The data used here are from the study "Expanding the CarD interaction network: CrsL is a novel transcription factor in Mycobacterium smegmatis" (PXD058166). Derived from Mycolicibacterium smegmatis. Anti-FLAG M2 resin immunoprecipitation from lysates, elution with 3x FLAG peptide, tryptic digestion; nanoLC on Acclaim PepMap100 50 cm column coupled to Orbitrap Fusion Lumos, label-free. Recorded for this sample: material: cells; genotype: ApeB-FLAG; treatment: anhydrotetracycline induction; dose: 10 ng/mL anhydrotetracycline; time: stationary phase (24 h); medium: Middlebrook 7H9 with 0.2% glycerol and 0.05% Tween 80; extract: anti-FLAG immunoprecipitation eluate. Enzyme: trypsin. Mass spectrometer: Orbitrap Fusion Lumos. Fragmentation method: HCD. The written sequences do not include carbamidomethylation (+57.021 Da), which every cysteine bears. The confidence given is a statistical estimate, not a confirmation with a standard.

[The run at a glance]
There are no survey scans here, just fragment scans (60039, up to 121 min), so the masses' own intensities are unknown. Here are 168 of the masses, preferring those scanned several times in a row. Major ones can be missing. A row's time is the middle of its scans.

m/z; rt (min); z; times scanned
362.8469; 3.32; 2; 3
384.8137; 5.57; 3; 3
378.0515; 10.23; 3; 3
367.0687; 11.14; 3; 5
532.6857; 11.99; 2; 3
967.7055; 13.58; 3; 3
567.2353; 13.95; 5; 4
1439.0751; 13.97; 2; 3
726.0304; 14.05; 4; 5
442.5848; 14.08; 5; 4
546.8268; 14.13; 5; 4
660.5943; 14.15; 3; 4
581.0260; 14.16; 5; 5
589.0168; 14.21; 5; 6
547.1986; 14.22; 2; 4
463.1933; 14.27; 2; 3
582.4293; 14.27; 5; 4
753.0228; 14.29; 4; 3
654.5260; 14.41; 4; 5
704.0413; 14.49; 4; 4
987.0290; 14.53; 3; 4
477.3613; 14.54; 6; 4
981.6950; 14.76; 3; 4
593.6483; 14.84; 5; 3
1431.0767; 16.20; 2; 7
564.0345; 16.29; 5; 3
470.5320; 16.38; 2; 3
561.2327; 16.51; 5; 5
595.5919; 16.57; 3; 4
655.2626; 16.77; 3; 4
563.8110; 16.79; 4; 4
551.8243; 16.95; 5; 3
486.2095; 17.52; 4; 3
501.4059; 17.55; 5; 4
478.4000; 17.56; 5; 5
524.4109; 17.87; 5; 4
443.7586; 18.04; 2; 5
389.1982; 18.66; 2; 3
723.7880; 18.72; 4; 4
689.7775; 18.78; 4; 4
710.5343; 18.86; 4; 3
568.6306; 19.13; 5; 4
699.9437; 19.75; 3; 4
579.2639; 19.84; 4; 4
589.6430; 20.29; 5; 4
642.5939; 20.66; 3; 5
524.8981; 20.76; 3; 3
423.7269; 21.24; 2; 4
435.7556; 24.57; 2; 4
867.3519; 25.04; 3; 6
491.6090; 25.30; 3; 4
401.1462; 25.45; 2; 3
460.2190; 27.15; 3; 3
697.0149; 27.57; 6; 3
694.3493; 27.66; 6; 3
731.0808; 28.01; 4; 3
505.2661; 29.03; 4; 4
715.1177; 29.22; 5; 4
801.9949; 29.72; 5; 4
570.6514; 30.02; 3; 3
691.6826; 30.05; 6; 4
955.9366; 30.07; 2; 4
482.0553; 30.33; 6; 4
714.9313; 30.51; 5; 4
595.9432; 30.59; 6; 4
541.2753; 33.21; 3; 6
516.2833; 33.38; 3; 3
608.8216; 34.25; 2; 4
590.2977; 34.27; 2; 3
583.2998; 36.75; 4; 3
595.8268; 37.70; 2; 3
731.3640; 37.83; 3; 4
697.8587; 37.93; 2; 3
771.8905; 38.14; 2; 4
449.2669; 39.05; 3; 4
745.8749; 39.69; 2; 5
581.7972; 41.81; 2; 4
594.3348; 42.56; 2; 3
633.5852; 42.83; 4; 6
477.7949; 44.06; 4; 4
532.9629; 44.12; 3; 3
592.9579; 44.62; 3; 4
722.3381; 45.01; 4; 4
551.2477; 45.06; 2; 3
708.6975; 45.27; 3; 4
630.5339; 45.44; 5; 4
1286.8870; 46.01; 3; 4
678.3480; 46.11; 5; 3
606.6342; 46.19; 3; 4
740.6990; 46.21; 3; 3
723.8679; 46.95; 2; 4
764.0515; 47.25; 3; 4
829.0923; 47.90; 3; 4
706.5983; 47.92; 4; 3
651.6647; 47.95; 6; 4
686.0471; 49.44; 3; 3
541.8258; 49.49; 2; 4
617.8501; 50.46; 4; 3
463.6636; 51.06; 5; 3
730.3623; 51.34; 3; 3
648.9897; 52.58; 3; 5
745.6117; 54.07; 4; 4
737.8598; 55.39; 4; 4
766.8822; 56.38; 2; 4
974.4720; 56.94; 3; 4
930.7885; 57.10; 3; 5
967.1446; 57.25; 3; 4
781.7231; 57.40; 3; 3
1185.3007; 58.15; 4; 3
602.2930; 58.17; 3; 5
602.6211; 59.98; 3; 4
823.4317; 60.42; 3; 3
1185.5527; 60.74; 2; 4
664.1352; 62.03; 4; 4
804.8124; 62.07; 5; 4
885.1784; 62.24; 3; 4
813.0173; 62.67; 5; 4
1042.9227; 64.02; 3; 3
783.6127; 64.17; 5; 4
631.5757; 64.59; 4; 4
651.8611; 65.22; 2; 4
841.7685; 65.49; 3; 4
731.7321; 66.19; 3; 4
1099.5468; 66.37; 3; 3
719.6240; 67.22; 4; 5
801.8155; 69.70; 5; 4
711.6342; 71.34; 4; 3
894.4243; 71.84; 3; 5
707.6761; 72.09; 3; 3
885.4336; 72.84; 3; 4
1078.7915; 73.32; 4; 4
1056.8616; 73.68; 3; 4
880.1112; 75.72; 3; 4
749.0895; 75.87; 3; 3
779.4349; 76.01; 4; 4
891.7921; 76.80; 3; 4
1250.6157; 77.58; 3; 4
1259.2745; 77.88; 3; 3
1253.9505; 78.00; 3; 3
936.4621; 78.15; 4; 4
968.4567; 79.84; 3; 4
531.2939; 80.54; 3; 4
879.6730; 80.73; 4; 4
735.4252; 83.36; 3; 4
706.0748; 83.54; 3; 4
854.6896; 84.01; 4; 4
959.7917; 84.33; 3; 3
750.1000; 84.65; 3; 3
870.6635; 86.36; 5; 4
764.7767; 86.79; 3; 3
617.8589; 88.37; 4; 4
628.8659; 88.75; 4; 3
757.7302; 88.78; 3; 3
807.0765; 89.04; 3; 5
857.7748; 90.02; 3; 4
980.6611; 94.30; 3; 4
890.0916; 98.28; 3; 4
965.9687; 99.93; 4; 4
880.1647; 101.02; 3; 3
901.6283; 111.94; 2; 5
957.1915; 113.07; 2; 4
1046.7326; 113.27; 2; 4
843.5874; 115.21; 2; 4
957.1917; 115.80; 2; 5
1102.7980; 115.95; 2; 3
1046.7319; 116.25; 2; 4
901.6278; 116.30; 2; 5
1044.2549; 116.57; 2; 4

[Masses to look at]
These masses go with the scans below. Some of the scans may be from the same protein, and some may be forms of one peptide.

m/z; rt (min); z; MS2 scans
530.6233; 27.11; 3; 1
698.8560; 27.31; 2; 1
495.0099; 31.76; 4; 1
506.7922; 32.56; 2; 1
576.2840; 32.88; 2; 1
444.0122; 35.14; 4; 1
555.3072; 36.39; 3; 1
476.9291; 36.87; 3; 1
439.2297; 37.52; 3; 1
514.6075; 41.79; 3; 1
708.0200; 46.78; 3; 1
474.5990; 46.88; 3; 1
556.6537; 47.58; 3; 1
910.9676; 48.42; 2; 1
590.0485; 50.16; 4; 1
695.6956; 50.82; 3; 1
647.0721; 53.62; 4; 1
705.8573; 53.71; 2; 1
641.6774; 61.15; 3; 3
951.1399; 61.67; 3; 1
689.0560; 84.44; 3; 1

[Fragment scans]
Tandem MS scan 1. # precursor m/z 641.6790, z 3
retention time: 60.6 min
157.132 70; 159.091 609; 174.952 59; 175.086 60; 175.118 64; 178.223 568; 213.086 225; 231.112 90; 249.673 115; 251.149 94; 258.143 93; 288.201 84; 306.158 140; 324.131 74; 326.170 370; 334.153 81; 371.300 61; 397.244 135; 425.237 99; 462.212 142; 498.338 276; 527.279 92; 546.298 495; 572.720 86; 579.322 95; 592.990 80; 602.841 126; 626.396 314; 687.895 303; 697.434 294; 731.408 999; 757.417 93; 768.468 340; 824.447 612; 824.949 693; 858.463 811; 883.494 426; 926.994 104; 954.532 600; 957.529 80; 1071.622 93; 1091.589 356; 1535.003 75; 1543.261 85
Peptide candidates:
* AGFWSGLLHADAAGAPLLR - 0.99
Fragment annotation: 159.09 immonium W; 175.12 y1; 249.67 y4++; 251.15 int. LH; 258.14 int. SGL; 288.20 y2; 306.16 int. FW-CO; 324.13 int. HAD; 334.15 int. FW; 462.21 b4; 498.34 y4; 546.30 y11++; 602.84 y12++; 626.40 y6; 687.90 y14++; 697.43 y7; 731.41 y15++; 768.47 y8; 824.45 y16++; 824.95 y16++ isotope; 883.49 y9; 954.53 y10; 1091.59 y11

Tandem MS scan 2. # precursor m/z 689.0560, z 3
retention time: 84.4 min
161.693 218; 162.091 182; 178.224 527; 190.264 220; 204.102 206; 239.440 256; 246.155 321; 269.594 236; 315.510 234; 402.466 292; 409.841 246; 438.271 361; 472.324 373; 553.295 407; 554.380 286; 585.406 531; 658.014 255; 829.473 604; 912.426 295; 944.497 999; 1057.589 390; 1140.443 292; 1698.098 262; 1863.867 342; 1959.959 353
Peptide candidates:
* TAGLLPAIAAELDDEILLAR - 0.90
Fragment annotation: 246.16 y2; 438.27 b5-H2O; 472.32 y4; 553.30 int. PAIAAE; 585.41 y5; 829.47 y7; 944.50 y8; 1057.59 y9

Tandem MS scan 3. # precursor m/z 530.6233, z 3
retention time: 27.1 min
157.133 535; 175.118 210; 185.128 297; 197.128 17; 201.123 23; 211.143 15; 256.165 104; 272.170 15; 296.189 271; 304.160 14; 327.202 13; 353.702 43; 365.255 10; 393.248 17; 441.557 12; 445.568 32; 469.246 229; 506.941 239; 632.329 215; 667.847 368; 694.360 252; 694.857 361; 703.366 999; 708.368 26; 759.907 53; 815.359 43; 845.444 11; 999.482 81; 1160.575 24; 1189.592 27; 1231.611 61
Peptide candidates:
* LAAARLPETETVYR - 0.25
* none of these - 0.75
Fragment annotation: 157.13 a2; 175.12 y1; 185.13 b2; 201.12 int. TV; 211.14 int. LP; 256.17 b3; 327.20 b4; 445.57 y11+++; 469.25 y12+++; 632.33 y10++; 667.85 y11++; 694.36 y12-H2O++; 694.86 y12-NH3++; 703.37 y12++; 708.37 b13++

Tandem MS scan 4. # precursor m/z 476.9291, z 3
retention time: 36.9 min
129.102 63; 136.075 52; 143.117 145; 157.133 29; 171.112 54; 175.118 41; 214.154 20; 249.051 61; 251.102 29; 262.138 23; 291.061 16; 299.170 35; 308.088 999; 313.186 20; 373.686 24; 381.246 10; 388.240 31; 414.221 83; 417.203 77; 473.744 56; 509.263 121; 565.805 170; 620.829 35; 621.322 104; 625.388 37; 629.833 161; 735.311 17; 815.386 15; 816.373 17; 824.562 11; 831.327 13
Peptide candidates:
* AVQLAISWGDGRR - 0.99
Fragment annotation: 143.12 a2; 171.11 b2; 175.12 y1; 299.17 b3; 313.19 int. QLA; 373.69 y6++; 388.24 y3; 417.20 y7++; 473.74 y8++; 509.26 y9++; 565.81 y10++; 620.83 y11-H2O++; 621.32 y11-NH3++; 629.83 y11++; 815.39 y7-H2O; 816.37 y7-NH3

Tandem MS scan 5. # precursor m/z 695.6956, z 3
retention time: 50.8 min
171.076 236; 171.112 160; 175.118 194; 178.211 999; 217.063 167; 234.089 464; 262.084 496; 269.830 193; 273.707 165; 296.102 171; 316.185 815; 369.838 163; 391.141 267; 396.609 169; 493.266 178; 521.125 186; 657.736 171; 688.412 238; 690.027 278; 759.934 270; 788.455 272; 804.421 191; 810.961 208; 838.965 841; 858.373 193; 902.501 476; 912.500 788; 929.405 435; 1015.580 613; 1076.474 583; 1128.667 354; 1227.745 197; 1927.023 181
Peptide candidates:
* CTFGTGSFVLLNTGKDIVR - 0.99
Fragment annotation: 175.12 y1; 234.09 a2; 262.08 b2; 391.14 b3-H2O; 759.93 y14++; 788.46 y7; 838.97 y16++; 902.50 y8; 912.50 y17++; 1015.58 y9; 1128.67 y10; 1227.75 y11
Further peaks fit a co-eluting peptide: ASHEASQFAFPSL, 2+, precursor 696.33. Ions: 316.19 y3; 858.37 b8; 929.41 b9; 1076.47 b10

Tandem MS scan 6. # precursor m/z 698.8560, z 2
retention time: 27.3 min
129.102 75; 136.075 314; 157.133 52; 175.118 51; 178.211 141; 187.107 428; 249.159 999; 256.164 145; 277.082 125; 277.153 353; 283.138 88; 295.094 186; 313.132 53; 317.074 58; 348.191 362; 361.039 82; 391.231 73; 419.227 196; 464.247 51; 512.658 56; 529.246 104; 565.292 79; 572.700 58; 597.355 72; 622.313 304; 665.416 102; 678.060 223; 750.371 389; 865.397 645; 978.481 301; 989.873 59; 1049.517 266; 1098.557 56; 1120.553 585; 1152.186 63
Peptide candidates:
* YIAALDQGTTSTR - 0.99
Fragment annotation: 136.08 immonium Y; 175.12 y1; 249.16 a2; 256.16 int. IAA; 277.15 b2; 348.19 b3; 391.23 a4; 419.23 b4; 464.25 y4; 565.29 y5; 622.31 y6; 750.37 y7; 865.40 y8; 978.48 y9; 1049.52 y10; 1120.55 y11

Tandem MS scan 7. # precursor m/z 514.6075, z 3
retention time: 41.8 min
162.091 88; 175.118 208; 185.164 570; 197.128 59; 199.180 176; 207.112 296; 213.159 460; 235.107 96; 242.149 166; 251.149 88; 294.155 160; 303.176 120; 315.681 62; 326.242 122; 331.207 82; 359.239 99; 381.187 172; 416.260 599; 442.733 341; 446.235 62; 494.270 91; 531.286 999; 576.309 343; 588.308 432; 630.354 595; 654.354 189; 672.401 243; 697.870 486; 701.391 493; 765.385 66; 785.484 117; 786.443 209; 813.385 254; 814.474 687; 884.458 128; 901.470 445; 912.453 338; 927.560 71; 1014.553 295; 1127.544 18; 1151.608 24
Peptide candidates:
* FSGVHLDGVVDLQR - 0.99
Fragment annotation: 175.12 y1; 207.11 a2; 235.11 b2; 242.15 int. LQ; 251.15 int. HL; 294.16 int. GVH; 303.18 y2; 315.68 y5++; 381.19 int. SGVH; 416.26 y3; 531.29 y4; 576.31 y10++; 630.35 y5; 654.35 y12++; 697.87 y13++; 786.44 y7; 813.39 b8; 884.46 a9; 901.47 y8; 912.45 b9; 1014.55 y9; 1151.61 y10
Further peaks fit a co-eluting peptide: VLLINDAIR, 2+, precursor 513.82. Ions: 213.16 b2; 326.24 b3; 359.24 y3; 588.31 y5; 701.39 y6; 814.47 y7; 927.56 y8

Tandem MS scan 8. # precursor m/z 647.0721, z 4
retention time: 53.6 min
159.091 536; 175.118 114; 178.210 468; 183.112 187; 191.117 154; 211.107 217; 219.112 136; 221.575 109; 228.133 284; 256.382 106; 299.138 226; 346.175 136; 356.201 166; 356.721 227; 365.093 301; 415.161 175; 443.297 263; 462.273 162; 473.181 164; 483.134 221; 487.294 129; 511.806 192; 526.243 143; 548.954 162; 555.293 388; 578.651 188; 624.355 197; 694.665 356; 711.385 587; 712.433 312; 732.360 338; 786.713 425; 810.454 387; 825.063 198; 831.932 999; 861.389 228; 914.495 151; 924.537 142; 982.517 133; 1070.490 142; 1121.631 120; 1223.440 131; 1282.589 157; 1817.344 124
Peptide candidates:
* LNYLDDHDFDSDIVLVSHGAAIR - 0.90
Fragment annotation: 175.12 y1; 211.11 b2-NH3; 228.13 b2; 356.20 y7++; 462.27 y9++; 487.29 y5; 511.81 y10++; 624.36 y6; 694.67 y19+++; 711.39 y7; 732.36 y20+++; 786.71 y21+++; 810.45 y8

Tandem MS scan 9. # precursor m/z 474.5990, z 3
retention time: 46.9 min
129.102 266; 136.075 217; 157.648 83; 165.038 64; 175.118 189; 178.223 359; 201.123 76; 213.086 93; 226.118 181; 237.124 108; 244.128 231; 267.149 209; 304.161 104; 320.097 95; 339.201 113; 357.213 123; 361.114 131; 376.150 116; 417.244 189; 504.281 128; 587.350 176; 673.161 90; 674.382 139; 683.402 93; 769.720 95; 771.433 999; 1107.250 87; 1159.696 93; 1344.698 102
Peptide candidates:
* FFDKIPSGLLER - 0.99
Fragment annotation: 175.12 y1; 244.13 int. DK; 267.15 a2; 304.16 y2; 357.21 int. DKI; 417.24 y3; 504.28 int. FDKI; 587.35 y5; 674.38 y6; 771.43 y7

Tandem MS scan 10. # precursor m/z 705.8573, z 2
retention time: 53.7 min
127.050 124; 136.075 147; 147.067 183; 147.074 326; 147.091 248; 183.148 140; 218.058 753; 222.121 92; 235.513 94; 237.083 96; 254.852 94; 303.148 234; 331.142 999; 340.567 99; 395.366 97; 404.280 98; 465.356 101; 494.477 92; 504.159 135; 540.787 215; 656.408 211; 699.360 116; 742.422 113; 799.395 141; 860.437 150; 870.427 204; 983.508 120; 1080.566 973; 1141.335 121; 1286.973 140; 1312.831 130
Peptide candidates:
* CGLPLATYFSGPK - 0.90
Fragment annotation: 136.08 immonium Y; 218.06 b2; 303.15 a3; 331.14 b3; 540.79 y10++; 799.40 y7; 870.43 y8; 983.51 y9; 1080.57 y10

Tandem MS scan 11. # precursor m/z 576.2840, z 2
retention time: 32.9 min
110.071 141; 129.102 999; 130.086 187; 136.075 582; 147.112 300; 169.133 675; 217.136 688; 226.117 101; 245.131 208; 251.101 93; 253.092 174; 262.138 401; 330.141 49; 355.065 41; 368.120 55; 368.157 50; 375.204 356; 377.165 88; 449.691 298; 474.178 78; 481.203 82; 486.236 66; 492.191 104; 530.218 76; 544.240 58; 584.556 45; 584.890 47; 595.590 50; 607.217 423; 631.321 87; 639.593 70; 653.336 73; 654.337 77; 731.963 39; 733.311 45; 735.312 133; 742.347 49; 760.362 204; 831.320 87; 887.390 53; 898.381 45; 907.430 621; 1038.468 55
Peptide candidates:
* LMFEQQPMK - 0.99
Fragment annotation: 129.10 y1-H2O; 130.09 y1-NH3; 147.11 y1; 217.14 a2; 245.13 b2; 375.20 y3; 486.24 y4-NH3; 631.32 y5; 742.35 y6-H2O; 760.36 y6; 907.43 y7; 1038.47 y8

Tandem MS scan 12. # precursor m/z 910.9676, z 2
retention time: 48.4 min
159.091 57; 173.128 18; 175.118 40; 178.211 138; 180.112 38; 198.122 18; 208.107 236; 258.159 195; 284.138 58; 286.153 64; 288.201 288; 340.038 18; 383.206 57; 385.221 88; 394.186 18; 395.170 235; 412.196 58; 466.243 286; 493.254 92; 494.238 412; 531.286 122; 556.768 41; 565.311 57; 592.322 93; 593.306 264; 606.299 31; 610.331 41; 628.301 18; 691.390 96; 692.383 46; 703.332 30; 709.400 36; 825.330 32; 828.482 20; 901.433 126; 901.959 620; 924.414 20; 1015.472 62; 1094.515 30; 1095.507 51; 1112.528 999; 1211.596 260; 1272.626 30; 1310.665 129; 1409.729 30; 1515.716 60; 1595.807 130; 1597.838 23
Peptide candidates:
* QPWVVVPNPTGDQDIR - 0.99
Fragment annotation: 159.09 immonium W; 175.12 y1; 198.12 a2; 208.11 b2-H2O; 258.16 int. WV-CO; 284.14 int. PW; 286.15 int. WV; 288.20 y2; 383.21 int. PWV; 385.22 y3-H2O; 394.19 b3-H2O; 395.17 b3-NH3; 412.20 b3; 493.25 b4-H2O; 494.24 b4-NH3; 531.29 y4; 556.77 y10++; 592.32 b5-H2O; 593.31 b5-NH3; 606.30 y11++; 610.33 b5; 628.30 y5-H2O; 691.39 b6-H2O; 703.33 y6; 709.40 b6; 901.43 y8; 901.96 prec-H2O++; 1015.47 y9; 1094.52 y10-H2O; 1095.51 y10-NH3; 1112.53 y10; 1211.60 y11; 1272.63 b12-H2O; 1310.67 y12; 1409.73 y13; 1515.72 b14-H2O; 1595.81 y14

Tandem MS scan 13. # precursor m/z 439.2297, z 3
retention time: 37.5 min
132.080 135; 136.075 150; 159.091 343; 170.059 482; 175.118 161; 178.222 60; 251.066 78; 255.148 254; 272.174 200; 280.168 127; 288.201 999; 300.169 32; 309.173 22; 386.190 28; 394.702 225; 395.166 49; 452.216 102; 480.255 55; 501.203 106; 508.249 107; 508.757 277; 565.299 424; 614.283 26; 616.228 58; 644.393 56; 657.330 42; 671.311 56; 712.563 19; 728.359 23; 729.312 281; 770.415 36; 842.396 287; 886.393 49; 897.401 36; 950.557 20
Peptide candidates:
* WLLDNDRDLR - 0.99
Fragment annotation: 159.09 immonium W; 175.12 y1; 272.17 a2; 280.17 y4++; 288.20 y2; 300.17 b2; 386.19 y6-NH3++; 394.70 y6++; 452.22 y7++; 501.20 int. DNDR; 508.76 y8++; 565.30 y9++; 657.33 y5-NH3; 886.39 y7-NH3

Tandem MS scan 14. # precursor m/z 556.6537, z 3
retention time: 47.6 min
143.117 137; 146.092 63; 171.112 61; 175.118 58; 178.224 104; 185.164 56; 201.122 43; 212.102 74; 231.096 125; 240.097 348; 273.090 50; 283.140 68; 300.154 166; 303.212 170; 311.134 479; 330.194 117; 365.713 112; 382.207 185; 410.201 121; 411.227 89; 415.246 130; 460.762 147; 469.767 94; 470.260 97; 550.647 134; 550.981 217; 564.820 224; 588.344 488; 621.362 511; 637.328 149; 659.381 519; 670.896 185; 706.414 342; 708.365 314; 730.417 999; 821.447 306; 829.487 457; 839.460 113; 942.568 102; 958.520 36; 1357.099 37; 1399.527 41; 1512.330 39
Peptide candidates:
* QQAVIDALVAAGIDRK - 0.99
Fragment annotation: 143.12 int. AV-CO; 171.11 int. AV; 240.10 b2-NH3; 300.15 int. IDA; 303.21 y2; 311.13 b3-NH3; 330.19 y6++; 365.71 y7++; 410.20 b4-NH3; 415.25 y8++; 550.65 prec-H2O+++; 550.98 prec-NH3+++; 564.82 y11++; 588.34 y5; 621.36 y12++; 637.33 b6-H2O; 659.38 y6; 670.90 y13++; 706.41 y14++; 708.37 b7-H2O; 730.42 y7; 821.45 b8-H2O; 829.49 y8; 839.46 b8; 942.57 y9

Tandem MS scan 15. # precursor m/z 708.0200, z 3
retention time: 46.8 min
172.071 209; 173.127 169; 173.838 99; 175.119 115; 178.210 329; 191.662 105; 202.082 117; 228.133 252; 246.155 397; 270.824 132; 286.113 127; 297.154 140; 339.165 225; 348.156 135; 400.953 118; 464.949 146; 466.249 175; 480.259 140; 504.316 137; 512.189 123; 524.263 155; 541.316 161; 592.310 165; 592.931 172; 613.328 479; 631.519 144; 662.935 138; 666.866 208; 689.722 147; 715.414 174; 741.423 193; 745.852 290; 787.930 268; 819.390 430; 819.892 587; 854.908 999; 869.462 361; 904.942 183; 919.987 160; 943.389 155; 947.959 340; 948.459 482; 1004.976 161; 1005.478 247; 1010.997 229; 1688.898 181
Peptide candidates:
* INSVAFSIEDDSDLVRDAR - 0.90
Fragment annotation: 175.12 y1; 228.13 b2; 246.16 y2; 297.15 b3-H2O; 466.25 y8++; 745.85 y13++; 819.39 y14++; 819.89 y14++ isotope; 854.91 y15++; 947.96 y17++; 948.46 y17++ isotope; 1004.98 y18++; 1005.48 y18++ isotope

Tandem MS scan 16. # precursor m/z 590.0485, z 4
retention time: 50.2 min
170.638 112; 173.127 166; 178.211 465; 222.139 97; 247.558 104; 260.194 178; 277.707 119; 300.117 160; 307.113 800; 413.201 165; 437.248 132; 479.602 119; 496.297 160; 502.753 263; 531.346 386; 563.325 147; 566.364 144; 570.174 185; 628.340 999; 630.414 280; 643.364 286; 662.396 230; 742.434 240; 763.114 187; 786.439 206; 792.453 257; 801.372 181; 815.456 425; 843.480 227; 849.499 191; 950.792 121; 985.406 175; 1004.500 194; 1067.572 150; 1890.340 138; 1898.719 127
Peptide candidates:
* IVHSCGFDSVPSDLTVFALHR - 0.90
Fragment annotation: 300.12 int. PSD; 413.20 int. PSDL; 437.25 b4; 496.30 y4; 628.34 y11++; 643.36 y5; 742.43 y6; 801.37 b7; 843.48 y7; 985.41 b9-H2O
Further peaks fit a co-eluting peptide: AAGIHLVLATQRPSVDVVTGLIK, 4+, precursor 590.35. Ions: 260.19 y2; 531.35 y5; 563.33 b6; 630.41 y6; 662.40 b7

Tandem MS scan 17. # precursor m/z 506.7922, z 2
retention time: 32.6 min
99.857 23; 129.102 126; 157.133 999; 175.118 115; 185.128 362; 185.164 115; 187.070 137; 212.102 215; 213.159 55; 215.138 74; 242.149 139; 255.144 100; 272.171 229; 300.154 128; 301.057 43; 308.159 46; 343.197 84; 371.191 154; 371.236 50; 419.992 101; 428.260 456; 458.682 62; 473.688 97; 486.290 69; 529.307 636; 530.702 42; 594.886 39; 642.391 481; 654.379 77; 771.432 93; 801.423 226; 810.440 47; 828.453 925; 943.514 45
Peptide candidates:
* ALGELTGVPR - 0.99
Fragment annotation: 157.13 a2; 175.12 y1; 185.13 b2; 187.07 int. GE; 215.14 int. LT; 242.15 b3; 255.14 y2-NH3; 272.17 y2; 300.15 int. LGE; 343.20 a4; 371.19 b4; 371.24 y3; 428.26 y4; 529.31 y5; 642.39 y6; 771.43 y7; 810.44 y8-H2O; 828.45 y8

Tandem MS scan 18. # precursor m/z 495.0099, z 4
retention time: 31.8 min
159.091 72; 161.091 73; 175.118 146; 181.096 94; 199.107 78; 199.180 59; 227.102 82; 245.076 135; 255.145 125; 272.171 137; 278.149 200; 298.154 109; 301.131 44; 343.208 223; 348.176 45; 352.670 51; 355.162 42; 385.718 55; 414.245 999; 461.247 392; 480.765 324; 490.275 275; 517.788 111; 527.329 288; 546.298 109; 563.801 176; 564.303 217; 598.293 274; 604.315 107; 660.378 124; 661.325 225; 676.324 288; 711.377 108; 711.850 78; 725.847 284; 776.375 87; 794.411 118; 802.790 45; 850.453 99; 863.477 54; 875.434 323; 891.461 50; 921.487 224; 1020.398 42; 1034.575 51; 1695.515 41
Peptide candidates:
* HRIELGSGALGDDEIAAPR - 0.99
Fragment annotation: 175.12 y1; 245.08 int. DE; 255.15 y2-NH3; 272.17 y2; 343.21 y3; 414.25 y4; 461.25 b9++; 517.79 b10++; 527.33 y5; 546.30 b11++; 661.33 b13++; 725.85 b14++; 850.45 b8; 921.49 b9; 1034.58 b10

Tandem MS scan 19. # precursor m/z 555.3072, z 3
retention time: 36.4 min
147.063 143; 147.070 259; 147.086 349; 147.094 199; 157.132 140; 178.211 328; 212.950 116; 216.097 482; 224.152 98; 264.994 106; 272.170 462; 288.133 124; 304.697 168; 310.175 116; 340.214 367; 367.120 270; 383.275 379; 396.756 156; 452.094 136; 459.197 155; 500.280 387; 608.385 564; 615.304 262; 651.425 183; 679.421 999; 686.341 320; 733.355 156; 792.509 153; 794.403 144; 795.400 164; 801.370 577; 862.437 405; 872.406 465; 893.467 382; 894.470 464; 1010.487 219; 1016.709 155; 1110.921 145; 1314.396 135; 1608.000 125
Peptide candidates:
* RIIPQALADADVEPR - 0.99
Fragment annotation: 272.17 y2; 304.70 b5++; 340.21 b6++; 383.28 b3; 396.76 b7++; 500.28 y4; 608.39 b5; 615.30 y5; 651.43 a6; 679.42 b6; 686.34 y6; 792.51 b7; 801.37 y7; 872.41 y8

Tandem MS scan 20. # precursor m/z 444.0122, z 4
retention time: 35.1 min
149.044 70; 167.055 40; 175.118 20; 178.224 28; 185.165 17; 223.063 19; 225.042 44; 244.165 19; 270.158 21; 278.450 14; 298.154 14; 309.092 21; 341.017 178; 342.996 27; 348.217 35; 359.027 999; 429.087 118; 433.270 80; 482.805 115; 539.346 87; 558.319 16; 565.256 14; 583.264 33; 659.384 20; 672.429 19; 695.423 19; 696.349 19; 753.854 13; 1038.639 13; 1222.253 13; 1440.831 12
Peptide candidates:
* MHSQVLIVAVPGRLPR - 0.90
Fragment annotation: 175.12 y1; 348.22 y6++; 433.27 y8++; 482.81 y9++; 539.35 y10++; 565.26 b5-H2O; 583.26 b5; 695.42 y6; 696.35 b6

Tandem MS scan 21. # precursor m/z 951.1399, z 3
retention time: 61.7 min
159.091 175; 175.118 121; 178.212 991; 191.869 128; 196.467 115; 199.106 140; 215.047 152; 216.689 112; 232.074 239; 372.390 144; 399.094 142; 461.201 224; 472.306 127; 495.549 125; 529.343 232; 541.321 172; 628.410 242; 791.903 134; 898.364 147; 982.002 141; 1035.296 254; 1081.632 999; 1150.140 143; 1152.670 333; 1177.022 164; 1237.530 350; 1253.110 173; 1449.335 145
Peptide candidates:
* ACISEMRYPEPTFDAPDQLVLGLAR isolated at M+2 - 0.90
Fragment annotation: 175.12 y1; 199.11 int. PT; 232.07 b2; 461.20 int. ISEM; 529.34 y5; 541.32 y10++; 628.41 y6; 1081.63 y10; 1152.67 y11; 1237.53 b10; 1253.11 y22++

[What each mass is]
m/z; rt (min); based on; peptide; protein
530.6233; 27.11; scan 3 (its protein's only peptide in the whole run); LAAARLPETETVYR (only a guess); Epoxide hydrolase (A0QXS4), if the peptide is right (rests on one peptide)
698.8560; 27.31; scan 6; YIAALDQGTTSTR; glpK
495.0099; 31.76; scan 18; HRIELGSGALGDDEIAAPR; Urease accessory protein UreD (I7FEV3)
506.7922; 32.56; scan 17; ALGELTGVPR; Conserved transmembrane protein (A0QR24)
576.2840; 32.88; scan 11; LMFEQQPMK; Cytochrome D ubiquinol oxidase subunit 1 (A0QXA8)
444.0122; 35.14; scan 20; MHSQVLIVAVPGRLPR; Urease accessory protein UreD (I7FEV3)
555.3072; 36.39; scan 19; RIIPQALADADVEPR; glpK
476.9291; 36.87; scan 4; AVQLAISWGDGRR; glpK
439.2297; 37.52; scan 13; WLLDNDRDLR; glpK
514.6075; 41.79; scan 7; FSGVHLDGVVDLQR; Cytochrome D ubiquinol oxidase subunit 1 (A0QXA8)
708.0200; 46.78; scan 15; INSVAFSIEDDSDLVRDAR; LpqG protein (A0R592)
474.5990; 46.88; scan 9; FFDKIPSGLLER; Saccharopine dehydrogenase (A0R157)
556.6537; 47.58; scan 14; QQAVIDALVAAGIDRK; LpqG protein (A0R592)
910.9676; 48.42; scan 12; QPWVVVPNPTGDQDIR; Cytochrome D ubiquinol oxidase subunit 1 (A0QXA8)
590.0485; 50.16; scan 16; IVHSCGFDSVPSDLTVFALHR; Saccharopine dehydrogenase (A0R157)
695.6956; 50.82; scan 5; CTFGTGSFVLLNTGKDIVR; glpK
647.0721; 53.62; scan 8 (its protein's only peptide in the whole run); LNYLDDHDFDSDIVLVSHGAAIR; Phosphoglycerate mutase (I7FMX3) (rests on one peptide)
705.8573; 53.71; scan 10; CGLPLATYFSGPK; glpK
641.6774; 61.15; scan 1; AGFWSGLLHADAAGAPLLR; Urease accessory protein UreD (I7FEV3)
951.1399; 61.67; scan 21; ACISEMRYPEPTFDAPDQLVLGLAR isolated at M+2; Urease accessory protein UreD (I7FEV3)
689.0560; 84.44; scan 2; TAGLLPAIAAELDDEILLAR; glpK

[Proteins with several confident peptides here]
- Scans 1, 18, 20 and 21: 4 peptides of Urease accessory protein UreD (MSMEI_3537, I7FEV3). These scans cover residues 2-17 and 136-198 of its 213 residues.
- Scans 2, 4, 5, 6, 10, 13 and 19: 7 peptides of Glycerol kinase (glpK, A0R726). These scans cover residues 5-17, 58-72, 108-140, 143-152, 263-281 and 490-502 of its 505 residues.
- Scans 7, 11 and 12: 3 peptides of Cytochrome D ubiquinol oxidase subunit 1 (MSMEG_3233, A0QXA8). These scans cover residues 252-260, 308-321 and 402-417 of its 487 residues.
- Scans 9 and 16: 2 peptides of Saccharopine dehydrogenase (MSMEG_4632, A0R157). These scans cover residues 134-154 and 305-316 of its 416 residues.
- Scans 14 and 15: 2 peptides of LpqG protein (MSMEG_6109, A0R592). These scans cover residues 84-99 and 157-175 of its 243 residues.